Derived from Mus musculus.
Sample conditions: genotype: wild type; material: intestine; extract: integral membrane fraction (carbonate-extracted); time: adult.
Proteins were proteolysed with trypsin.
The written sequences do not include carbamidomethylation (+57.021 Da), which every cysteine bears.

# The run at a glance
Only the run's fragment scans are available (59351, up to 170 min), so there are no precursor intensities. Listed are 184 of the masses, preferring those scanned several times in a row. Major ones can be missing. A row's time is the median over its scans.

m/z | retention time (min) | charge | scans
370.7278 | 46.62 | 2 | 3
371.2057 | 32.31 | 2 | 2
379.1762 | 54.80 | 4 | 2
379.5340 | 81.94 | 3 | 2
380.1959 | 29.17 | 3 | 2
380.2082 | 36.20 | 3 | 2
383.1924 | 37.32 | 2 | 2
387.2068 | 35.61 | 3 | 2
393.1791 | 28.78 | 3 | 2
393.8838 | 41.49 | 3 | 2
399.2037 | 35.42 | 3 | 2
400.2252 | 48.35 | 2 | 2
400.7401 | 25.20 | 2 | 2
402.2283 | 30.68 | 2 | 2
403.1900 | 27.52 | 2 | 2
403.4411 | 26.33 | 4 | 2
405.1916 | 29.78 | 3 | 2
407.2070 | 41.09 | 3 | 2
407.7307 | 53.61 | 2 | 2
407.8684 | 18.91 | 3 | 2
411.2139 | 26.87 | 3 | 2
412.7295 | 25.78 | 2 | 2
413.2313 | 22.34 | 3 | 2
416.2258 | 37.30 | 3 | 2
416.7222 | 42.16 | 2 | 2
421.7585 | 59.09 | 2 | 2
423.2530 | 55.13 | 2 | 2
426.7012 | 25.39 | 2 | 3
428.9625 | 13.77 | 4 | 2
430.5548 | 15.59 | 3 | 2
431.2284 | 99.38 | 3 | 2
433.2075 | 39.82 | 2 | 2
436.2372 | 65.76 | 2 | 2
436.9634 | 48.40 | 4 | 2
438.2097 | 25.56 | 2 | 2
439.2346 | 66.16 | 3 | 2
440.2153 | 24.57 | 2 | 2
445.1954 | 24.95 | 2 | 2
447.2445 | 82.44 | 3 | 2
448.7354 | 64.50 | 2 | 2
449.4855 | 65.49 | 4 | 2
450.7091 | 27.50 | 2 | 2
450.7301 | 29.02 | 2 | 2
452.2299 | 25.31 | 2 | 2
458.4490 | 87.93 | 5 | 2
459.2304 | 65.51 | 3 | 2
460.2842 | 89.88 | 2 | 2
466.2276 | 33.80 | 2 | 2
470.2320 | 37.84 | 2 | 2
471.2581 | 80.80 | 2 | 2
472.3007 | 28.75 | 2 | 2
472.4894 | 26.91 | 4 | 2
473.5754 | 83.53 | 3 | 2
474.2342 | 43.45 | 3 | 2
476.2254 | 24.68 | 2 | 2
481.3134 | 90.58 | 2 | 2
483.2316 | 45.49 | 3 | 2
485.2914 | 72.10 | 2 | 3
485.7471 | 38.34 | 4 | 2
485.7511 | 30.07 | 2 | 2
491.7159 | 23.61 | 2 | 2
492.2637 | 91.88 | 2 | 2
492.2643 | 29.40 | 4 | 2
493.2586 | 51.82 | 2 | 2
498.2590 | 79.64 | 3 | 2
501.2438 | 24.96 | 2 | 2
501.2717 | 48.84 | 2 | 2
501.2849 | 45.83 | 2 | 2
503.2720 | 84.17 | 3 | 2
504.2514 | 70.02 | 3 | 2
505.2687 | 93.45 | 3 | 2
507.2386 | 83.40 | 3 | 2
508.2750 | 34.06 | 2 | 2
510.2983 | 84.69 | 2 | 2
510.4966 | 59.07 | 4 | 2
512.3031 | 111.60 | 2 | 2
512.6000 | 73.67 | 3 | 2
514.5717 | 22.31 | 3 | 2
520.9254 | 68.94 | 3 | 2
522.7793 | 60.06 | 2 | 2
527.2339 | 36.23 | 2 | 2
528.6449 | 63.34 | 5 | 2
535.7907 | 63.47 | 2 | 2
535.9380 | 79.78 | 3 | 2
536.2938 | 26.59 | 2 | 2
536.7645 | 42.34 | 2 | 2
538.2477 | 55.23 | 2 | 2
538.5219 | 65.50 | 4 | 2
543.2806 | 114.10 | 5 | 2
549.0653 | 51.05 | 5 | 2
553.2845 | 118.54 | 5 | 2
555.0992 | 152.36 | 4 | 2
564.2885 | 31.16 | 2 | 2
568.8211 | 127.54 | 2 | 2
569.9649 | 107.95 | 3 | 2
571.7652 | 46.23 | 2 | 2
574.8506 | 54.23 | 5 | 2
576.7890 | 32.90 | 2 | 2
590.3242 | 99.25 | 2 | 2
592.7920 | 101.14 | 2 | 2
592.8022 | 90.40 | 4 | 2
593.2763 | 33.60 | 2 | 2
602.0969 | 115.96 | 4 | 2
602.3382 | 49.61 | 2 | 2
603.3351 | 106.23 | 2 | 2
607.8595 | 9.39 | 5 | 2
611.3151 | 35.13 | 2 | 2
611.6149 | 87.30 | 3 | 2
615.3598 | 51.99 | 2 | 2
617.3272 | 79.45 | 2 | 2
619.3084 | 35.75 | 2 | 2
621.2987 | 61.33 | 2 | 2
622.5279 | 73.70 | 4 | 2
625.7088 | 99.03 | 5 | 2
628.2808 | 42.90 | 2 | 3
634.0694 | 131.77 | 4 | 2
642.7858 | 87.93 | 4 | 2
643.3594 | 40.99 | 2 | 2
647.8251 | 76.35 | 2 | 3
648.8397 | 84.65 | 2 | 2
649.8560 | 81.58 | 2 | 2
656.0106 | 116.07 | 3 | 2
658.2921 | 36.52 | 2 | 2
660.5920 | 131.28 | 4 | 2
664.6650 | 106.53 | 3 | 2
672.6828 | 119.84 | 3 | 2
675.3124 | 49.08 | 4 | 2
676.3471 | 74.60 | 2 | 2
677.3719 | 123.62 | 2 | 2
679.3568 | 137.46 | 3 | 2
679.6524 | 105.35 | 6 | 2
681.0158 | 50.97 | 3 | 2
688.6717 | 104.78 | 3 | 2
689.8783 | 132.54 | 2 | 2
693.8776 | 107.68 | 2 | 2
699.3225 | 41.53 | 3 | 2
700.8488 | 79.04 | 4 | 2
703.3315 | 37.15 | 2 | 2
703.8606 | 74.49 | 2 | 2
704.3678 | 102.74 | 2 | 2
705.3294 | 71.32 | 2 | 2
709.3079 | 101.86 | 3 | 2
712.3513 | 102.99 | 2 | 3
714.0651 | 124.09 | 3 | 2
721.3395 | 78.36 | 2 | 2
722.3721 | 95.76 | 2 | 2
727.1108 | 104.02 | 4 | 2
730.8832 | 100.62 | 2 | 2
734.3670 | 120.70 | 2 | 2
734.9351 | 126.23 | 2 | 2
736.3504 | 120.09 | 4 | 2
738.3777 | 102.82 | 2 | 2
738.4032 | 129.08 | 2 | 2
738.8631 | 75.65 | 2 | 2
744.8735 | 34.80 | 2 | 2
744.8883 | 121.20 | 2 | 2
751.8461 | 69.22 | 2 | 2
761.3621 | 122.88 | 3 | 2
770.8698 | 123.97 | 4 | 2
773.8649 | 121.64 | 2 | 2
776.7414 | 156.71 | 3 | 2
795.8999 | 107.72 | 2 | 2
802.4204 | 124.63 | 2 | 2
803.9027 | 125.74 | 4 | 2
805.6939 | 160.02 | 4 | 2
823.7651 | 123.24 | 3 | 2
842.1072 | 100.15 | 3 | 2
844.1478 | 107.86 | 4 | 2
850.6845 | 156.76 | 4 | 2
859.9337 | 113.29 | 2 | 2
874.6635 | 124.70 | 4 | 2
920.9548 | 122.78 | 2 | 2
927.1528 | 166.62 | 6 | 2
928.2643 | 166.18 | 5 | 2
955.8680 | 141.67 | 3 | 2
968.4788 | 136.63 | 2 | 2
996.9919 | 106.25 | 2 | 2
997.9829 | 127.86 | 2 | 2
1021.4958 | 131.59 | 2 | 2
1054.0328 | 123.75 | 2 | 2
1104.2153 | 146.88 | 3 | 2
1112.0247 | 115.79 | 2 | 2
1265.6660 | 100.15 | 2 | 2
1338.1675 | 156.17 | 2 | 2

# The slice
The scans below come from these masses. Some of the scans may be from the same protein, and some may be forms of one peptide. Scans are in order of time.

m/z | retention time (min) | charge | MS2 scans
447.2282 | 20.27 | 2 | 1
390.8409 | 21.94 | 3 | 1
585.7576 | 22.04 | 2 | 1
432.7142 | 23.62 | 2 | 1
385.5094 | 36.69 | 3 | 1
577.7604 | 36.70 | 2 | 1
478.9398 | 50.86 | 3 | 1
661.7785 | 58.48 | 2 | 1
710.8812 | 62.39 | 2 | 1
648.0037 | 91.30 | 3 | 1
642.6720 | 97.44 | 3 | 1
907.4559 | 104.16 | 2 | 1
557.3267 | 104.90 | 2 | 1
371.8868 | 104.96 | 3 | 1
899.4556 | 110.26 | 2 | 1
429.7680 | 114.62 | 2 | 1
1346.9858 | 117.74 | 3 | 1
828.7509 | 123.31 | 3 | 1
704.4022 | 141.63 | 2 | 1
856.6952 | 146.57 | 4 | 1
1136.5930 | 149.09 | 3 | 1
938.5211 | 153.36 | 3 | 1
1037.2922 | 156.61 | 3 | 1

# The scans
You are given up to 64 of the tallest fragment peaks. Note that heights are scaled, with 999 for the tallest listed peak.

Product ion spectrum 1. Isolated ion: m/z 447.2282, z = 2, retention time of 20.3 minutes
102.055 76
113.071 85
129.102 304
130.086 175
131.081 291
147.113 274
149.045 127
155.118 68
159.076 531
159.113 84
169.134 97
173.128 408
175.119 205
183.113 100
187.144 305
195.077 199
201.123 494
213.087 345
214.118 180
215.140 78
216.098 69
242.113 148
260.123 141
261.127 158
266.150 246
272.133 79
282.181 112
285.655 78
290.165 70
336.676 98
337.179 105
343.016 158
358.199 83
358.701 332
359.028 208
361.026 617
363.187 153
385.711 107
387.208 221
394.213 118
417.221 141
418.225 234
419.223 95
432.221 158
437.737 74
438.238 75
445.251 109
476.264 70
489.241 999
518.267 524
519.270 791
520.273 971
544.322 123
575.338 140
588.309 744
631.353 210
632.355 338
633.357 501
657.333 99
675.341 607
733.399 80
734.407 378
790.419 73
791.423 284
Labelled peaks: none
Top hit: not identified

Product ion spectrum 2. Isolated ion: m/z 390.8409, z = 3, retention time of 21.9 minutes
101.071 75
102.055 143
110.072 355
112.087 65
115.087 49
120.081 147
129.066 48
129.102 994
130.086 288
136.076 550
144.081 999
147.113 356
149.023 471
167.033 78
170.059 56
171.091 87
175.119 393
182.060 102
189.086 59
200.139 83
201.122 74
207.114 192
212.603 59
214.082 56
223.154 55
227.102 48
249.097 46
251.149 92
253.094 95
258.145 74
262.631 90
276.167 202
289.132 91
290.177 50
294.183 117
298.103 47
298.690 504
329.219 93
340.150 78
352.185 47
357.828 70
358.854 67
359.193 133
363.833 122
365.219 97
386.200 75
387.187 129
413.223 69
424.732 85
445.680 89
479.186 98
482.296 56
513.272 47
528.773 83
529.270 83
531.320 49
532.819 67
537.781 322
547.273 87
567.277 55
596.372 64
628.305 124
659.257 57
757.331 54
Labelled peaks: 147.113 y1, 294.183 y2, 365.219 y3, 200.139 b2, 659.257 b6, 129.102 y1-H2O, 130.086 y1-NH3, 120.081 immonium F
Top hit: AKDDDNM(+15.99)AFK
Probability correct: 90%
Protein: Monocarboxylate transporter 10 (Slc16a10, Q3U9N9)

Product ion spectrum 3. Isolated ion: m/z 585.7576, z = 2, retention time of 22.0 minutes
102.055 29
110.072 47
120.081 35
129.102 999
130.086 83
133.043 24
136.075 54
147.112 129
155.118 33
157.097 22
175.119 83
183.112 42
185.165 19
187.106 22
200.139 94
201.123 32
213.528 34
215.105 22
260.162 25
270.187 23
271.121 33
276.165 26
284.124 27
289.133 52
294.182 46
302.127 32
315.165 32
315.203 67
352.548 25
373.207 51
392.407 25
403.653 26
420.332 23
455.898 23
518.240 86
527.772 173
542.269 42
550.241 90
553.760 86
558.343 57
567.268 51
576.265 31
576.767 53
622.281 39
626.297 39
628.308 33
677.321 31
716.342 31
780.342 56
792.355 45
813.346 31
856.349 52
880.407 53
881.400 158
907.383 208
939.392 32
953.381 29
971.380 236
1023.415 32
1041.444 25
The same neutral mass as scan 2, in a different charge state and at about the same time. Recurring here: that scan's b2, y1 and y2.
Labelled peaks: 147.112 y1, 294.182 y2, 626.297 y5, 856.349 y7, 971.380 y8, 550.241 y9++, 200.139 b2, 315.165 b3, 403.653 b7++, 129.102 y1-H2O, 130.086 y1-NH3, 677.321 y6-CH4SO, 792.355 y7-CH4SO, 907.383 y8-CH4SO, 518.240 y9-CH4SO++, 183.112 b2-NH3, 553.760 precursor-CH4SO++, 120.081 immonium F
Top hit: AKDDDNM(+15.99)AFK
Probability correct: 99%
Protein: Monocarboxylate transporter 10 (Slc16a10, Q3U9N9)

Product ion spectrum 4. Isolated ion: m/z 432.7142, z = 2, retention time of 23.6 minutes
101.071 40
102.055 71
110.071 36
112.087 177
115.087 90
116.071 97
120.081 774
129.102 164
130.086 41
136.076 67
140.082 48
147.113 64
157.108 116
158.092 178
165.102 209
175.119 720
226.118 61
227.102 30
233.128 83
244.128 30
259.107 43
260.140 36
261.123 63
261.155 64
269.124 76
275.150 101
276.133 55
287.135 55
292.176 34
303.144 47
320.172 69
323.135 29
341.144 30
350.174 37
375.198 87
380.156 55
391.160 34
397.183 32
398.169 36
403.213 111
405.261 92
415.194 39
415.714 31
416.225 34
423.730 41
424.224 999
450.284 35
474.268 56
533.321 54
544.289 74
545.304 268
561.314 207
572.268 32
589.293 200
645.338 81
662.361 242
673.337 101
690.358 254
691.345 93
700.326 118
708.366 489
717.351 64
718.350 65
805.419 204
Labelled peaks: 147.113 y1, 261.155 y2, 375.198 y3, 474.268 y4, 589.293 y5, 717.351 y6, 276.133 b2, 391.160 b3, 129.102 y1-H2O, 130.086 y1-NH3, 244.128 y2-NH3, 572.268 y5-NH3, 700.326 y6-NH3, 350.174 y6-H2O++, 259.107 b2-NH3, 101.071 immonium Q, 120.081 immonium F
Top hit: FQDVNNK
Probability correct: 99%
Protein: Monocarboxylate transporter 10 (Slc16a10, Q3U9N9)

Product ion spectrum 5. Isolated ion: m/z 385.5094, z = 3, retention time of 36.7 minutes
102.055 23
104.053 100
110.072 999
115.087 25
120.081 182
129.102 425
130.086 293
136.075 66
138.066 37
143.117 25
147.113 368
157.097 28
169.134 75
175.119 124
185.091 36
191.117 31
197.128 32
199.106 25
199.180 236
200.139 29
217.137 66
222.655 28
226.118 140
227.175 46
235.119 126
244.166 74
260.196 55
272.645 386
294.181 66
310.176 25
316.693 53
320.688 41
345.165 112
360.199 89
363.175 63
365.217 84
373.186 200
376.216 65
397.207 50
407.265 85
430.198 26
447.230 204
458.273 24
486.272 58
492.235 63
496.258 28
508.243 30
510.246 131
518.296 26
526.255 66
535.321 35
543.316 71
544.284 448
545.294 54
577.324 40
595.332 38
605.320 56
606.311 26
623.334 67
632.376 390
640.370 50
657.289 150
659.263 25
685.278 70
Relative to scan 3, the neutral mass is about 15.99 Da lighter. Shared peaks include that scan's b2, y1 and y2.
Labelled peaks: 147.113 y1, 294.181 y2, 365.217 y3, 496.258 y4, 200.139 b2, 430.198 b4, 659.263 b6, 129.102 y1-H2O, 130.086 y1-NH3, 104.053 immonium M, 120.081 immonium F
Top hit: AKDDDNMAFK
Probability correct: 99%
Protein: Monocarboxylate transporter 10 (Slc16a10, Q3U9N9)

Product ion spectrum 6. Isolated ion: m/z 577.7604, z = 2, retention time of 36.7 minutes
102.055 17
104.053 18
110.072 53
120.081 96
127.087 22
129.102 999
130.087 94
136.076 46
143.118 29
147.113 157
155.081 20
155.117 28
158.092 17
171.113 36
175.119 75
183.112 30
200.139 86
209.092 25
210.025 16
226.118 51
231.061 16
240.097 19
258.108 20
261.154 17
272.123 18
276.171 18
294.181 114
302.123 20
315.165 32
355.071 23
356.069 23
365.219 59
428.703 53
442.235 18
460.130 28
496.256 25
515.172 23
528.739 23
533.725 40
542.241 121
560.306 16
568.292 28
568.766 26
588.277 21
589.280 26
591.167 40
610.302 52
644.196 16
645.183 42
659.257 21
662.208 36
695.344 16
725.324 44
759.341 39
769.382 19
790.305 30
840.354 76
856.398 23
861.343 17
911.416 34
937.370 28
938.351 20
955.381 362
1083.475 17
Same neutral mass as scan 5, at another charge and at about the same time. The peaks in common include scan 5's b2, b6, y1, y2, y3 and y4.
Labelled peaks: 147.113 y1, 294.181 y2, 365.219 y3, 496.256 y4, 610.302 y5, 725.324 y6, 840.354 y7, 955.381 y8, 1083.475 y9, 542.241 y9++, 200.139 b2, 315.165 b3, 659.257 b6, 790.305 b7, 861.343 b8, 129.102 y1-H2O, 130.087 y1-NH3, 276.171 y2-H2O, 937.370 y8-H2O, 938.351 y8-NH3, 533.725 y9-NH3++, 183.112 b2-NH3, 231.061 int(DD), 460.130 int(DDDN), 104.053 immonium M, 120.081 immonium F
Top hit: AKDDDNMAFK
Probability correct: 99%
Protein: Monocarboxylate transporter 10 (Slc16a10, Q3U9N9)

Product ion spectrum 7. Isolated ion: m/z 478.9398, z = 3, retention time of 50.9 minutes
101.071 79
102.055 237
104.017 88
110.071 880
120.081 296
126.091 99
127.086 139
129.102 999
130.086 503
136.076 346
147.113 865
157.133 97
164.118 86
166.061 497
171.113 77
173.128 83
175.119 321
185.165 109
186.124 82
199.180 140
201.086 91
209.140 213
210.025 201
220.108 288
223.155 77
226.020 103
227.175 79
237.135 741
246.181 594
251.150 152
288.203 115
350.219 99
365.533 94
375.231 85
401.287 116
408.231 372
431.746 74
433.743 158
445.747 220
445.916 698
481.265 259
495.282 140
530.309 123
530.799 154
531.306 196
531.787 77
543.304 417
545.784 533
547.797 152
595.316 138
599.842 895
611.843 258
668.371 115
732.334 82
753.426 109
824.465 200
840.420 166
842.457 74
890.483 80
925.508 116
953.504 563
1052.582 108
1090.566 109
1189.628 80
Labelled peaks: 147.113 y1, 246.181 y2, 842.457 y8, 543.304 y10++, 599.842 y11++, 668.371 y12++, 445.916 y12+++, 237.135 b2, 350.219 b3, 890.483 b8, 445.747 b8++, 495.282 b9++, 530.799 b10++, 1189.628 b11, 595.316 b11++, 129.102 y1-H2O, 130.086 y1-NH3, 824.465 y8-H2O, 209.140 a2, 171.113 int(AV), 201.086 int(EA), 223.155 int(HL-CO), 251.150 int(HL), 102.055 immonium E, 110.071 immonium H, 531.306 b10++ isotope
Top hit: VHLSRPEAVAEVK
Probability correct: 99%
Protein: Protrudin (Zfyve27, Q3TXX3)

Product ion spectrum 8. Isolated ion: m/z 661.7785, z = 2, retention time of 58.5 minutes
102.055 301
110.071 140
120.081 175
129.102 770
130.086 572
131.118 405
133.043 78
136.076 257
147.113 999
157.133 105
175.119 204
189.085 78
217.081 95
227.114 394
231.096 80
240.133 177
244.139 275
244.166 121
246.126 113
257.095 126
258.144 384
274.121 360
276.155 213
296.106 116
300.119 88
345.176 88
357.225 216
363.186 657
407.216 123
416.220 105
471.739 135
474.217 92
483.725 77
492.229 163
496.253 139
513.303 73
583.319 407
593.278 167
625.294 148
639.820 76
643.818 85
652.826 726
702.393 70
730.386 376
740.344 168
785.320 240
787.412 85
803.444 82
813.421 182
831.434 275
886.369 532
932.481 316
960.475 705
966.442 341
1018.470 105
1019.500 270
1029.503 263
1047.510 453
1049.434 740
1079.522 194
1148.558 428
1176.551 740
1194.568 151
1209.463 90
Labelled peaks: 175.119 y1, 496.253 y4, 625.294 y5, 785.320 y6, 886.369 y7, 1049.434 y8, 1209.463 y9, 274.121 b2, 246.126 a2, 102.055 immonium E, 133.043 immonium C(cam), 136.076 immonium Y
Top hit: LCYTCESAYR
Probability correct: 99%
Protein: Protrudin (Zfyve27, Q3TXX3)
Likely also present: SRLPEFTESEK, 2+, precursor 661.83. Ions: 147.113 y1, 244.139 b2, 276.155 y2, 357.225 b3, 363.186 y3, 492.229 y4, 583.319 b5, 593.278 y5, 730.386 b6, 740.344 y6, 831.434 b7, 960.475 b8, 966.442 y8, 1047.510 b9, 1079.522 y9, 1176.551 b10

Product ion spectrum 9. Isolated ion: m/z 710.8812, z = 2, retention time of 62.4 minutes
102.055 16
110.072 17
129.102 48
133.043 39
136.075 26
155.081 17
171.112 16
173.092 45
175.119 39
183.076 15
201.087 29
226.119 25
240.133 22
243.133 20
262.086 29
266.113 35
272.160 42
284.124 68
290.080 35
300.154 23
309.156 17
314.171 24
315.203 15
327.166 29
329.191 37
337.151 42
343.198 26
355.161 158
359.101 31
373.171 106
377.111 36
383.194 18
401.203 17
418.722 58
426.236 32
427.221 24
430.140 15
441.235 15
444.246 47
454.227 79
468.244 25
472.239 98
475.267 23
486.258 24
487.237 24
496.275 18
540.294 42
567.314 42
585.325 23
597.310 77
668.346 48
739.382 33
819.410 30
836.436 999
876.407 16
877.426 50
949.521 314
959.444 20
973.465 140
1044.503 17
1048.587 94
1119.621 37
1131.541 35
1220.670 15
Labelled peaks: 175.119 y1, 329.191 y3, 540.294 y5, 597.310 y6, 668.346 y7, 739.382 y8, 836.436 y9, 418.722 y9++, 949.521 y10, 475.267 y10++, 1048.587 y11, 1119.621 y12, 1220.670 y13, 201.087 b2, 373.171 b4, 472.239 b5, 585.325 b6, 819.410 y9-NH3, 183.076 b2-H2O, 284.124 b3-H2O, 355.161 b4-H2O, 454.227 b5-H2O, 567.314 b6-H2O, 102.055 a1, 173.092 a2, 444.246 a5, 155.081 int(GP), 171.112 int(AV), 226.119 int(AGP), 240.133 int(PAA), 272.160 int(TAV), 309.156 int(PNP), 343.198 int(ATAV)
Top hit: EATAVLPAAGPNPGR
Probability correct: 99%
Protein: Solute carrier family 49 member 4 (Slc49a4, Q8BFQ6)

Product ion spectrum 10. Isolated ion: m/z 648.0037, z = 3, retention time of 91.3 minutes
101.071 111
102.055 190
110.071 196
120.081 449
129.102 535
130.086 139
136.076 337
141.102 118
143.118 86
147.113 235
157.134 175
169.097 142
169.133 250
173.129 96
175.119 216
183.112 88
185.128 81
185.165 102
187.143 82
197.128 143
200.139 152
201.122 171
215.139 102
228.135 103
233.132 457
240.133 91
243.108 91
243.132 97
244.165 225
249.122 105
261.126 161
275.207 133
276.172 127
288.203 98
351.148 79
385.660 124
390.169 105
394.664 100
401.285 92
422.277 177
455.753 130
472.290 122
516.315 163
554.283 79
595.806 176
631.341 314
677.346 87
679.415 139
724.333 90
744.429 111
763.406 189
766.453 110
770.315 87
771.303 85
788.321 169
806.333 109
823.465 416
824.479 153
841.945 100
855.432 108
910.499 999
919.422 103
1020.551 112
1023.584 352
Labelled peaks: 147.113 y1, 275.207 y2, 422.277 y3, 679.415 y6, 766.453 y7, 823.465 y8, 910.499 y9, 455.753 y9++, 1023.584 y10, 261.126 b2, 390.169 b3, 806.333 b7, 919.422 b8, 129.102 y1-H2O, 130.086 y1-NH3, 197.128 b2-CH4SO, 788.321 b7-H2O, 233.132 a2, 101.071 immonium Q, 102.055 immonium E, 120.081 immonium F
Top hit: M(+15.99)LENQSSLLSGSSGIFKK
Probability correct: 99%
Protein: Monocarboxylate transporter 10 (Slc16a10, Q3U9N9)

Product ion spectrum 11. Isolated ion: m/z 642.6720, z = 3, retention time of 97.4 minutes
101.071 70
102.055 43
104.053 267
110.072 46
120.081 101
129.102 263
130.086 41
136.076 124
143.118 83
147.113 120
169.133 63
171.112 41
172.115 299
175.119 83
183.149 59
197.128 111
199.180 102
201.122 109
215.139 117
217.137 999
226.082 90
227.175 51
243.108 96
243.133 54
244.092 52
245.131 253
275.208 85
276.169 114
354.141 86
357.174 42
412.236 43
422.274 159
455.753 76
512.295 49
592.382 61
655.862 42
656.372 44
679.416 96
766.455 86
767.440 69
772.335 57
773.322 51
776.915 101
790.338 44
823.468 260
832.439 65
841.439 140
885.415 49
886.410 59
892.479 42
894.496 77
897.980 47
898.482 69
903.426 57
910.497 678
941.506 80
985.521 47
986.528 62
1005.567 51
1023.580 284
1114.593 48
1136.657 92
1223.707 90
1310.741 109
Against scan 10, this peptide measures about 16.00 Da lighter. Shared peaks include scan 10's y2, y3, y6, y7, y8, y9, y9++ and y10. Moved by the same mass: scan 10's b2 to 245.131, b7 to 790.338, b8 to 903.426.
Labelled peaks: 147.113 y1, 275.208 y2, 422.274 y3, 592.382 y5, 679.416 y6, 766.455 y7, 823.468 y8, 412.236 y8++, 910.497 y9, 455.753 y9++, 1023.580 y10, 512.295 y10++, 1136.657 y11, 1223.707 y12, 1310.741 y13, 655.862 y13++, 776.915 y15++, 841.439 y16++, 897.980 y17++, 245.131 b2, 790.338 b7, 903.426 b8, 129.102 y1-H2O, 130.086 y1-NH3, 892.479 y9-H2O, 1005.567 y10-H2O, 832.439 y16-H2O++, 772.335 b7-H2O, 773.322 b7-NH3, 885.415 b8-H2O, 217.137 a2, 143.118 int(GI-CO), 171.112 int(GI), 199.180 int(LL-CO), 201.122 int(SL), 215.139 int(LE-CO), 226.082 int(EN-H2O), 227.175 int(LL), 243.108 int(NQ), 243.133 int(LE), 244.092 int(EN), 276.169 int(FK), 357.174 int(LEN), 101.071 immonium Q, 102.055 immonium E, 104.053 immonium M, 120.081 immonium F, 898.482 y17++ isotope
Top hit: MLENQSSLLSGSSGIFKK
Probability correct: 99%
Protein: Monocarboxylate transporter 10 (Slc16a10, Q3U9N9)

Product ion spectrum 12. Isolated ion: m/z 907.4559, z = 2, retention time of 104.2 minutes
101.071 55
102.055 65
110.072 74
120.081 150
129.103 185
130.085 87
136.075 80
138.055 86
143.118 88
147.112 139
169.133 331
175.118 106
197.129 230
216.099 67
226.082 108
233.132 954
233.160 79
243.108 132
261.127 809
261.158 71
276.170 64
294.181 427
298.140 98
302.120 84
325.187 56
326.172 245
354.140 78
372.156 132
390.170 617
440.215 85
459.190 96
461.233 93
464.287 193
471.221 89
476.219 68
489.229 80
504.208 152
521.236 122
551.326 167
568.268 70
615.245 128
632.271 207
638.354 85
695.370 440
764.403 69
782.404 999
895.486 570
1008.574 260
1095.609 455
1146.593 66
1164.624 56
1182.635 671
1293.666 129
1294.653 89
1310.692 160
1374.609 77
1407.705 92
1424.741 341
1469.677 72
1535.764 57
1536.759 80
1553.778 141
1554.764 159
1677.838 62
Relative to scan 10, the neutral mass is about 128.09 Da lighter. Shared peaks include scan 10's b2, b3 and y1. Shifted by that mass: scan 10's y3 to 294.181 (y2 here), y6 to 551.326 (y5 here), y7 to 638.354 (y6 here), y8 to 695.370 (y7 here), y9 to 782.404 (y8 here).
Labelled peaks: 147.112 y1, 294.181 y2, 464.287 y4, 551.326 y5, 638.354 y6, 695.370 y7, 782.404 y8, 895.486 y9, 1008.574 y10, 1095.609 y11, 1182.635 y12, 1310.692 y13, 1424.741 y14, 1553.778 y15, 261.127 b2, 390.170 b3, 504.208 b4, 632.271 b5, 129.103 y1-H2O, 130.085 y1-NH3, 276.170 y2-H2O, 1164.624 y12-H2O, 1293.666 y13-NH3, 1407.705 y14-NH3, 1535.764 y15-H2O, 1536.759 y15-NH3, 197.129 b2-CH4SO, 326.172 b3-CH4SO, 372.156 b3-H2O, 440.215 b4-CH4SO, 615.245 b5-NH3, 233.132 a2, 476.219 a4, 216.099 int(QS), 243.108 int(NQ), 261.158 int(IF), 101.071 immonium Q, 102.055 immonium E, 120.081 immonium F
Top hit: M(+15.99)LENQSSLLSGSSGIFK
Probability correct: 99%
Protein: Monocarboxylate transporter 10 (Slc16a10, Q3U9N9)

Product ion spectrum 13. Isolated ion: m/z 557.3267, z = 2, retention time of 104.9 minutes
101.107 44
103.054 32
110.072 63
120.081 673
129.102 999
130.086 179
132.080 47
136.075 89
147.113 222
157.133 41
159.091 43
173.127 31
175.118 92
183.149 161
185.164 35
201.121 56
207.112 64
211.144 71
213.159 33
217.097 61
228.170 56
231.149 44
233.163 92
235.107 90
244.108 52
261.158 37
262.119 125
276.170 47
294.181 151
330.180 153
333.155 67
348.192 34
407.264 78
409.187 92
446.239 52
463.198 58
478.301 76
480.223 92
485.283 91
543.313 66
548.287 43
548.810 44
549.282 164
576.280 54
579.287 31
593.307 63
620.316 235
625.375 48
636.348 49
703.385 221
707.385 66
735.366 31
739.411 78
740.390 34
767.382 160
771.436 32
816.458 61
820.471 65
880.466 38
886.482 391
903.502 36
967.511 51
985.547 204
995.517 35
Labelled peaks: 147.113 y1, 294.181 y2, 407.264 y3, 478.301 y4, 625.375 y5, 739.411 y6, 886.482 y7, 985.547 y8, 228.170 b2, 636.348 b5, 707.385 b6, 820.471 b7, 129.102 y1-H2O, 130.086 y1-NH3, 276.170 y2-H2O, 211.144 b2-NH3, 101.107 a1, 548.810 precursor-NH3++, 333.155 int(NFA), 409.187 int(FNF), 446.239 int(NFAL), 480.223 int(FNFA), 120.081 immonium F
Top hit: KVFNFALFK
Probability correct: 99%
Protein: Monocarboxylate transporter 10 (Slc16a10, Q3U9N9)
Likely also present: FSLFAGGM(+15.99)LR, 2+, precursor 557.79. Ions: 175.118 y1, 235.107 b2, 348.192 b3, 549.282 y5, 620.316 y6, 767.382 y7, 880.466 y8

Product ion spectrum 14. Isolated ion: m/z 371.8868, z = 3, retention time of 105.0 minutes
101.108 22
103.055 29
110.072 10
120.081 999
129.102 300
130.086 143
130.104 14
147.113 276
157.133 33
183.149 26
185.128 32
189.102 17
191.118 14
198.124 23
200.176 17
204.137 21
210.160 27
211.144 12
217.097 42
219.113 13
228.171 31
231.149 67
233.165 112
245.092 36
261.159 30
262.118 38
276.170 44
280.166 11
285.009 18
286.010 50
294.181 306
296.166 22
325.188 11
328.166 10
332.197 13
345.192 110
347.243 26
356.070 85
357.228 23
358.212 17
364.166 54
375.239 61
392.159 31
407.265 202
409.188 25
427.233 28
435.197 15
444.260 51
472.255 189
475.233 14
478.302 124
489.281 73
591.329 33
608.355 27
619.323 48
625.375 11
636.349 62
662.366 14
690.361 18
Same neutral mass as scan 13, at another charge and at about the same time. The peaks in common include that scan's b2, b5, y1, y2, y3, y4 and y5.
Labelled peaks: 147.113 y1, 294.181 y2, 407.265 y3, 204.137 y3++, 478.302 y4, 625.375 y5, 296.166 y7+++, 228.171 b2, 375.239 b3, 489.281 b4, 636.349 b5, 129.102 y1-H2O, 130.086 y1-NH3, 276.170 y2-H2O, 210.160 b2-H2O, 211.144 b2-NH3, 357.228 b3-H2O, 358.212 b3-NH3, 472.255 b4-NH3, 619.323 b5-NH3, 690.361 b6-NH3, 345.192 b6-H2O++, 101.108 a1, 200.176 a2, 347.243 a3, 608.355 a5, 157.133 int(AL-CO), 185.128 int(AL), 191.118 int(FA-CO), 219.113 int(FA), 233.165 int(LF-CO), 261.159 int(LF), 262.118 int(FN), 332.197 int(FAL), 409.188 int(FNF), 120.081 immonium F, 130.104 y1-H2O isotope
Top hit: KVFNFALFK
Probability correct: 99%
Protein: Monocarboxylate transporter 10 (Slc16a10, Q3U9N9)

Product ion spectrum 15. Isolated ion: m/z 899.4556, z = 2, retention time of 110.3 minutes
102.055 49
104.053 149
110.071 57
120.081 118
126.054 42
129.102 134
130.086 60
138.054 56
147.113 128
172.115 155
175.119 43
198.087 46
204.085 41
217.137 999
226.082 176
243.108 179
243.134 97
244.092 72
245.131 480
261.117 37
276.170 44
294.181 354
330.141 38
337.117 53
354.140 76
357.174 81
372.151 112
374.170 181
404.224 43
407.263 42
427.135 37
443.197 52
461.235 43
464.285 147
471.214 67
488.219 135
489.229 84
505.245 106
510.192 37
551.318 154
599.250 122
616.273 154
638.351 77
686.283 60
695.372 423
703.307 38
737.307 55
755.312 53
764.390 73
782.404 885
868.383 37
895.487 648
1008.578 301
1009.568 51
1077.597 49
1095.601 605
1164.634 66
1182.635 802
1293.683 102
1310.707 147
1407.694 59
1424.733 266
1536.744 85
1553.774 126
Compared with scan 12, the neutral mass is about 16.00 Da lighter. The peaks in common include scan 12's y8, y9, y10, y11, y12, y13, y14 and y15. Moved by the same mass: that scan's b2 to 245.131, b3 to 374.170, b4 to 488.219, b5 to 616.273.
Labelled peaks: 147.113 y1, 294.181 y2, 407.263 y3, 464.285 y4, 551.318 y5, 638.351 y6, 695.372 y7, 782.404 y8, 895.487 y9, 1008.578 y10, 1095.601 y11, 1182.635 y12, 1310.707 y13, 1424.733 y14, 1553.774 y15, 245.131 b2, 374.170 b3, 488.219 b4, 616.273 b5, 703.307 b6, 129.102 y1-H2O, 130.086 y1-NH3, 276.170 y2-H2O, 764.390 y8-H2O, 1077.597 y11-H2O, 1164.634 y12-H2O, 1536.744 y15-NH3, 599.250 b5-NH3, 686.283 b6-NH3, 217.137 a2, 226.082 int(EN-H2O), 243.108 int(NQ), 243.134 int(LE), 244.092 int(EN), 330.141 int(NQS), 354.140 int(ENQ-H2O), 357.174 int(LEN), 372.151 int(ENQ), 102.055 immonium E, 104.053 immonium M, 120.081 immonium F
Top hit: MLENQSSLLSGSSGIFK
Probability correct: 99%
Protein: Monocarboxylate transporter 10 (Slc16a10, Q3U9N9)

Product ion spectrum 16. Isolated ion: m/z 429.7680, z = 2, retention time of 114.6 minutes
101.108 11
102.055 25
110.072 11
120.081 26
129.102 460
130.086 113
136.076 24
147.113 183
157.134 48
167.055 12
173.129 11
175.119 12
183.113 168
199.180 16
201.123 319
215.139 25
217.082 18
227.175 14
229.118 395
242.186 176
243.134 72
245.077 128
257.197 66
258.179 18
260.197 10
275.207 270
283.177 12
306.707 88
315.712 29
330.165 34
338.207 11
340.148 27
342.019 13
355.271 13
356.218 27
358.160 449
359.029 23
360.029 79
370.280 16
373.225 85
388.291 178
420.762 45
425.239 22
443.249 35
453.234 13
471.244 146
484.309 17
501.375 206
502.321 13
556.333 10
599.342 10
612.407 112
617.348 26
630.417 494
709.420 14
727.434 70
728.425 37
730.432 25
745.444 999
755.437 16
Labelled peaks: 147.113 y1, 260.197 y2, 388.291 y3, 501.375 y4, 630.417 y5, 315.712 y5++, 745.444 y6, 373.225 y6++, 229.118 b2, 358.160 b3, 471.244 b4, 599.342 b5, 129.102 y1-H2O, 130.086 y1-NH3, 242.186 y2-H2O, 370.280 y3-H2O, 612.407 y5-H2O, 306.707 y5-H2O++, 727.434 y6-H2O, 340.148 b3-H2O, 453.234 b4-H2O, 201.123 a2, 330.165 a3, 443.249 a4, 420.762 precursor-H2O++, 215.139 int(EL-CO), 217.082 int(DE-CO), 243.134 int(EL), 245.077 int(DE), 355.271 int(LKL), 484.309 int(ELKL), 101.108 immonium K, 102.055 immonium E
Top hit: LDELKLK
Probability correct: 99%
Protein: Protein Spindly (Spdl1, Q923A2)

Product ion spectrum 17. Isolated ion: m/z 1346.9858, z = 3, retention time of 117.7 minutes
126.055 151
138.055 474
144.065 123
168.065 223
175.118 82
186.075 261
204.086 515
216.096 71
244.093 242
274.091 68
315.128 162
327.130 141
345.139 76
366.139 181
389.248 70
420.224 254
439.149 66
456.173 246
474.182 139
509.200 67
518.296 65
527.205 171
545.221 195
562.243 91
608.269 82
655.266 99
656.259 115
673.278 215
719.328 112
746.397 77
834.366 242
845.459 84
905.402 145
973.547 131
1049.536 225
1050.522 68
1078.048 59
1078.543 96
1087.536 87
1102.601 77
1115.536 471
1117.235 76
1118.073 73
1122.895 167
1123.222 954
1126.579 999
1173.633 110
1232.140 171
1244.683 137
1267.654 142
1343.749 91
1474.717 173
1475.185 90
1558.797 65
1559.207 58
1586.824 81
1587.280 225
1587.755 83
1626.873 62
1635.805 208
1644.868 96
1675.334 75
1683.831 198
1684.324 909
Labelled peaks: 175.118 y1, 389.248 y3, 518.296 y4, 746.397 y6, 845.459 y7, 1102.601 y9, 1173.633 y10, 1244.683 y11, 1343.749 y12, 1644.868 y15, 1049.536 y20++, 1078.048 y21++, 1126.579 y22++, 1683.831 y34++, 345.139 b3, 474.182 b4, 545.221 b5, 673.278 b6, 1626.873 y15-H2O, 1118.073 y22-NH3++, 1675.334 y34-NH3++, 327.130 b3-H2O, 456.173 b4-H2O, 527.205 b5-H2O, 655.266 b6-H2O, 656.259 b6-NH3, 315.128 int(NEA), 420.224 int(PPGPA), 1078.543 y21++ isotope
Top hit: ETNEAQPPGPAPSDDAPLPGPGPSDVSDVAAEKVEVELTR
Probability correct: 90%
Protein: Monocarboxylate transporter 10 (Slc16a10, Q3U9N9)

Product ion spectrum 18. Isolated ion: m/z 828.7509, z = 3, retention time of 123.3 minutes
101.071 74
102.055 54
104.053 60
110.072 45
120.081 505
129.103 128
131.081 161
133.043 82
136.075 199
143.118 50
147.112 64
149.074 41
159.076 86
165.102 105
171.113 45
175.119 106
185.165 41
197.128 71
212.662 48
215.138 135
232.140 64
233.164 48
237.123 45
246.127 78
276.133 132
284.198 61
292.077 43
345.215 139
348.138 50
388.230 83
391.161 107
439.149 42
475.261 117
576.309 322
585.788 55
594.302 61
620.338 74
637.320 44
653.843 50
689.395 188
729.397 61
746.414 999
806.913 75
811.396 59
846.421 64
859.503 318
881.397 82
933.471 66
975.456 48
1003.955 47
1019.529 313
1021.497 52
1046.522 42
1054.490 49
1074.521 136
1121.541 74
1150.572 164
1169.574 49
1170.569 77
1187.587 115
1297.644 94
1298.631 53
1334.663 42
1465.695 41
Labelled peaks: 175.119 y1, 232.140 y2, 388.230 y4, 475.261 y5, 576.309 y6, 689.395 y7, 746.414 y8, 859.503 y9, 1019.529 y10, 1150.572 y11, 1297.644 y12, 276.133 b2, 391.161 b3, 846.421 b7, 975.456 b8, 1074.521 b9, 1187.587 b10, 594.302 b10++, 1334.663 b11, 1465.695 b12, 729.397 y8-NH3, 811.396 y15-NH3++, 1170.569 b10-NH3, 585.788 b10-NH3++, 1046.522 a9, 143.118 int(IG-CO), 171.113 int(IG), 197.128 int(IT-H2O), 215.138 int(IT), 284.198 int(IGI), 292.077 int(MC), 439.149 int(FMC), 101.071 immonium Q, 102.055 immonium E, 104.053 immonium M, 120.081 immonium F, 133.043 immonium C(cam)
Top hit: FQDVNNKEVLFMCIGITSGVGR
Probability correct: 99%
Protein: Monocarboxylate transporter 10 (Slc16a10, Q3U9N9)

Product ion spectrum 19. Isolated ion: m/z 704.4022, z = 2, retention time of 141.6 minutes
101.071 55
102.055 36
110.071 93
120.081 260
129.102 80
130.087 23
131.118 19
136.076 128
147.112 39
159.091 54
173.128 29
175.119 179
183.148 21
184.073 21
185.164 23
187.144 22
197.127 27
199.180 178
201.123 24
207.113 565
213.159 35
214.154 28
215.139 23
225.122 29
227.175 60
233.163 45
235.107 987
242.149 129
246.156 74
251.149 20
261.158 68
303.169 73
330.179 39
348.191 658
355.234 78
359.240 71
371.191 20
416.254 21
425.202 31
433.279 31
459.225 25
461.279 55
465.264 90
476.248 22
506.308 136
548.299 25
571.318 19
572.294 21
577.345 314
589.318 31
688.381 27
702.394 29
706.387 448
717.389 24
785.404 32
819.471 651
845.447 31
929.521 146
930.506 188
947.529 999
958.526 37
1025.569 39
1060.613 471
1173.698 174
Labelled peaks: 175.119 y1, 246.156 y2, 359.240 y3, 506.308 y4, 577.345 y5, 706.387 y6, 819.471 y7, 947.529 y8, 1060.613 y9, 1173.698 y10, 235.107 b2, 348.191 b3, 461.279 b4, 688.381 y6-H2O, 929.521 y8-H2O, 930.506 y8-NH3, 465.264 y8-H2O++, 330.179 b3-H2O, 571.318 b5-H2O, 207.113 a2, 433.279 a4, 199.180 int(LI-CO), 214.154 int(IQ-CO), 227.175 int(LI), 233.163 int(FL-CO), 242.149 int(IQ), 261.158 int(FL), 355.234 int(LIQ), 371.191 int(QLE), 101.071 immonium Q, 102.055 immonium E, 120.081 immonium F
Top hit: SFLIQLEAFLAR
Probability correct: 99%
Protein: Protrudin (Zfyve27, Q3TXX3)

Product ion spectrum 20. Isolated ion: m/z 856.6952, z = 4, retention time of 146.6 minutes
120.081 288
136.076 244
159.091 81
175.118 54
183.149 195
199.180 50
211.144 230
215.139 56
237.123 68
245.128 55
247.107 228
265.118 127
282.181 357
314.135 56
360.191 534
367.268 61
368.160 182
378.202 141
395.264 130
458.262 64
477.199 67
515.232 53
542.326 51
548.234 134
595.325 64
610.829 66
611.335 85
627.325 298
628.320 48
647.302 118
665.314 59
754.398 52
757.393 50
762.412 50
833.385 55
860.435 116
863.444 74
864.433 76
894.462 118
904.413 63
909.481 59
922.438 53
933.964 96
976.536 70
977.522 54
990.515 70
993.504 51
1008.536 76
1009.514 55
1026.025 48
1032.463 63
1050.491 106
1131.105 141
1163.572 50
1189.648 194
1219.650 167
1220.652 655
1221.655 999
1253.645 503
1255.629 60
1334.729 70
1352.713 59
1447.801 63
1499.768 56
Labelled peaks: 757.393 y6, 894.462 y7, 1253.645 y10, 627.325 y10++, 1352.713 y11, 1499.768 y12, 860.435 y14++, 933.964 y15++, 990.515 y16++, 1026.025 y17++, 1131.105 y19++, 754.398 y19+++, 665.314 b6, 922.438 b8, 1050.491 b10, 1163.572 b11, 1189.648 y10-CH4SO, 595.325 y10-CH4SO++, 314.135 b3-H2O, 477.199 b4-H2O, 548.234 b5-H2O, 647.302 b6-H2O, 833.385 b7-H2O, 904.413 b8-H2O, 1032.463 b10-H2O, 282.181 int(PLA), 360.191 int(VPY), 368.160 int(FGY), 395.264 int(IPLA), 515.232 int(FGYF), 120.081 immonium F, 136.076 immonium Y, 159.091 immonium W
Top hit: ETTYAVWAAGIPLALFGYFVPYVHLM(+15.99)NHVK
Probability correct: 90%
Protein: Monocarboxylate transporter 10 (Slc16a10, Q3U9N9)

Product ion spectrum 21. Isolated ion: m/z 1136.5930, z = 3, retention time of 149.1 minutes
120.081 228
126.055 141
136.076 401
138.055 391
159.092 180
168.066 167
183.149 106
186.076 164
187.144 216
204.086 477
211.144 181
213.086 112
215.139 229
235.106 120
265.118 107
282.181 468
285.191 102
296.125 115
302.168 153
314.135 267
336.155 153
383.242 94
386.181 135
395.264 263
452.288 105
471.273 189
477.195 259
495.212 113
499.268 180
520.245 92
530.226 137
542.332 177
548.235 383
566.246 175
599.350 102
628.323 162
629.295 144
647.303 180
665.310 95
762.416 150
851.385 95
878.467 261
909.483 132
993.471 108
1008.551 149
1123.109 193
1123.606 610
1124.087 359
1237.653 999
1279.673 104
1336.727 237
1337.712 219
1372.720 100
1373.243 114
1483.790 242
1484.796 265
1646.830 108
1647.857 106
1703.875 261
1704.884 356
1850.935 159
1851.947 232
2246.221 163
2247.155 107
Compared with scan 20, the neutral mass is about 15.99 Da lighter. Shared peaks include that scan's b6. Moved by the same mass, divided by the ion's charge: that scan's y7 to 878.467, y10 to 1237.653, y11 to 1336.727, y12 to 1483.790, y19++ to 1123.109.
Labelled peaks: 383.242 y3, 628.323 y5, 878.467 y7, 1237.653 y10, 1336.727 y11, 1483.790 y12, 1646.830 y13, 1703.875 y14, 1850.935 y15, 1123.109 y19++, 495.212 b4, 566.246 b5, 665.310 b6, 851.385 b7, 993.471 b9, 1704.884 b16, 213.086 b2-H2O, 314.135 b3-H2O, 477.195 b4-H2O, 548.235 b5-H2O, 647.303 b6-H2O, 183.149 int(IP-CO), 211.144 int(IP), 235.106 int(YA), 265.118 int(TY), 282.181 int(PLA), 336.155 int(TYA), 386.181 int(WAAG), 395.264 int(IPLA), 542.332 int(PLALF), 120.081 immonium F, 136.076 immonium Y, 159.092 immonium W, 1484.796 y12 isotope, 1851.947 y15 isotope
Top hit: ETTYAVWAAGIPLALFGYFVPYVHLMNHVK
Probability correct: 99%
Protein: Monocarboxylate transporter 10 (Slc16a10, Q3U9N9)

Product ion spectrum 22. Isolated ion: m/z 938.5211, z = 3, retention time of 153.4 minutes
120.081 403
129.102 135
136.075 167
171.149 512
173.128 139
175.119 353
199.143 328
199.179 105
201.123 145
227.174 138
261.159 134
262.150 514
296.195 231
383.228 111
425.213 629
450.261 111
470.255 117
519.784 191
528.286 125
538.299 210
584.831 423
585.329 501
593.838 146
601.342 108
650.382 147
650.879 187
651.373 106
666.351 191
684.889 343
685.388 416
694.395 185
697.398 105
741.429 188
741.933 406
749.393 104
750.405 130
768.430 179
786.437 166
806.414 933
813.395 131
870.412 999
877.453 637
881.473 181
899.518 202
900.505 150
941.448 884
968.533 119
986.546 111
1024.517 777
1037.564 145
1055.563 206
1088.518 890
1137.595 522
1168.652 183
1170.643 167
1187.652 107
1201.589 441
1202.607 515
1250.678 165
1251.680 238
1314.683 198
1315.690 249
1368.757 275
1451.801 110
Labelled peaks: 175.119 y1, 262.150 y2, 425.213 y3, 538.299 y4, 666.351 y5, 813.395 y6, 870.412 y7, 941.448 y8, 1088.518 y9, 1201.589 y10, 1314.683 y11, 199.143 b2, 786.437 b9, 899.518 b10, 986.546 b11, 806.414 y7-CH4SO, 877.453 y8-CH4SO, 1024.517 y9-CH4SO, 1137.595 y10-CH4SO, 1250.678 y11-CH4SO, 749.393 y13-NH3++, 768.430 b9-H2O, 968.533 b11-H2O, 1055.563 b12-H2O, 1168.652 b13-H2O, 1368.757 b15-H2O, 171.149 a2, 173.128 int(SL-CO), 199.179 int(LL-CO), 201.123 int(SL), 227.174 int(LL), 261.159 int(LF), 120.081 immonium F, 136.075 immonium Y, 1251.680 y11-CH4SO isotope, 1315.690 y11 isotope
Top hit: VVGTGTSLALSSLLSLLLFAGM(+15.99)QIYSR
Probability correct: 99%
Protein: Dolichyl-diphosphooligosaccharide--protein glycosyltransferase subunit KCP2 (Krtcap2, Q5RL79)

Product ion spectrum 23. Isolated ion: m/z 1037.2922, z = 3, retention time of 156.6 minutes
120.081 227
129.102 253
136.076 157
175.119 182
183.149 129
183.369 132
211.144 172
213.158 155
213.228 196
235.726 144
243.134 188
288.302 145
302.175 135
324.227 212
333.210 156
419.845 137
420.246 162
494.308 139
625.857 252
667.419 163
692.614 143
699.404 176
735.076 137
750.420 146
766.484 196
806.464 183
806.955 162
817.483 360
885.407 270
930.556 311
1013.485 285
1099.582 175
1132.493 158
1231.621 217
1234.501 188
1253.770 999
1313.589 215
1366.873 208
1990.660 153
Labelled peaks: 333.210 y3, 420.246 y4, 817.483 y8, 930.556 y9, 1253.770 y12, 1366.873 y13, 667.419 b7, 766.484 b8, 129.102 y1-H2O, 324.227 int(LLP), 120.081 immonium F
Top hit: LGLVNGIVTAGSSVFTILLPLLLGNLISSVK as its M+1 isotope
Probability correct: 90%
Protein: Monocarboxylate transporter 10 (Slc16a10, Q3U9N9)

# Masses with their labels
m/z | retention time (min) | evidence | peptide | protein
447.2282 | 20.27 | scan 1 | no label | -
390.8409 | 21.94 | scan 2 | AKDDDNM(+15.99)AFK | Slc16a10
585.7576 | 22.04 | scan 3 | AKDDDNM(+15.99)AFK | Slc16a10
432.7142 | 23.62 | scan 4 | FQDVNNK | Slc16a10
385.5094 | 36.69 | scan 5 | AKDDDNMAFK | Slc16a10
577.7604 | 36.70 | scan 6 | AKDDDNMAFK | Slc16a10
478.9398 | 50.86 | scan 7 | VHLSRPEAVAEVK | Zfyve27
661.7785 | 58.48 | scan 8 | LCYTCESAYR | Zfyve27
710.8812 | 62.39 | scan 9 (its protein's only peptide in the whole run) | EATAVLPAAGPNPGR | Slc49a4 (rests on one peptide)
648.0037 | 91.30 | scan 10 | M(+15.99)LENQSSLLSGSSGIFKK | Slc16a10
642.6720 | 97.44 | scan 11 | MLENQSSLLSGSSGIFKK | Slc16a10
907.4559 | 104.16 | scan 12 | M(+15.99)LENQSSLLSGSSGIFK | Slc16a10
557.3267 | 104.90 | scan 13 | KVFNFALFK | Slc16a10
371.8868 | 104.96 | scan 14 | KVFNFALFK | Slc16a10
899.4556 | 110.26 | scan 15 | MLENQSSLLSGSSGIFK | Slc16a10
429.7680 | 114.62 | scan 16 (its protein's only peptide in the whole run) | LDELKLK | Spdl1 (rests on one peptide)
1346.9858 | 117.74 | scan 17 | ETNEAQPPGPAPSDDAPLPGPGPSDVSDVAAEKVEVELTR | Slc16a10
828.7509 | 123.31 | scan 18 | FQDVNNKEVLFMCIGITSGVGR | Slc16a10
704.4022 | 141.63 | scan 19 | SFLIQLEAFLAR | Zfyve27
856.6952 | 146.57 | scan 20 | ETTYAVWAAGIPLALFGYFVPYVHLM(+15.99)NHVK | Slc16a10
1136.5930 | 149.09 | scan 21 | ETTYAVWAAGIPLALFGYFVPYVHLMNHVK | Slc16a10
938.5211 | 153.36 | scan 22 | VVGTGTSLALSSLLSLLLFAGM(+15.99)QIYSR | Krtcap2
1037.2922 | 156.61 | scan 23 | LGLVNGIVTAGSSVFTILLPLLLGNLISSVK as its M+1 isotope | Slc16a10

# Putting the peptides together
- Scans 2, 3, 4, 5, 6, 10, 11, 12, 13, 14, 15, 17, 18, 20, 21 and 23: 9 peptides of Monocarboxylate transporter 10 (Slc16a10, Q3U9N9). These scans cover residues 13-52, 101-110, 196-226, 278-316, 319-340 and 489-506 of its 512 residues.
- Scans 7, 8 and 19: 3 peptides of Protrudin (Zfyve27, Q3TXX3). These scans cover residues 143-177 of its 415 residues.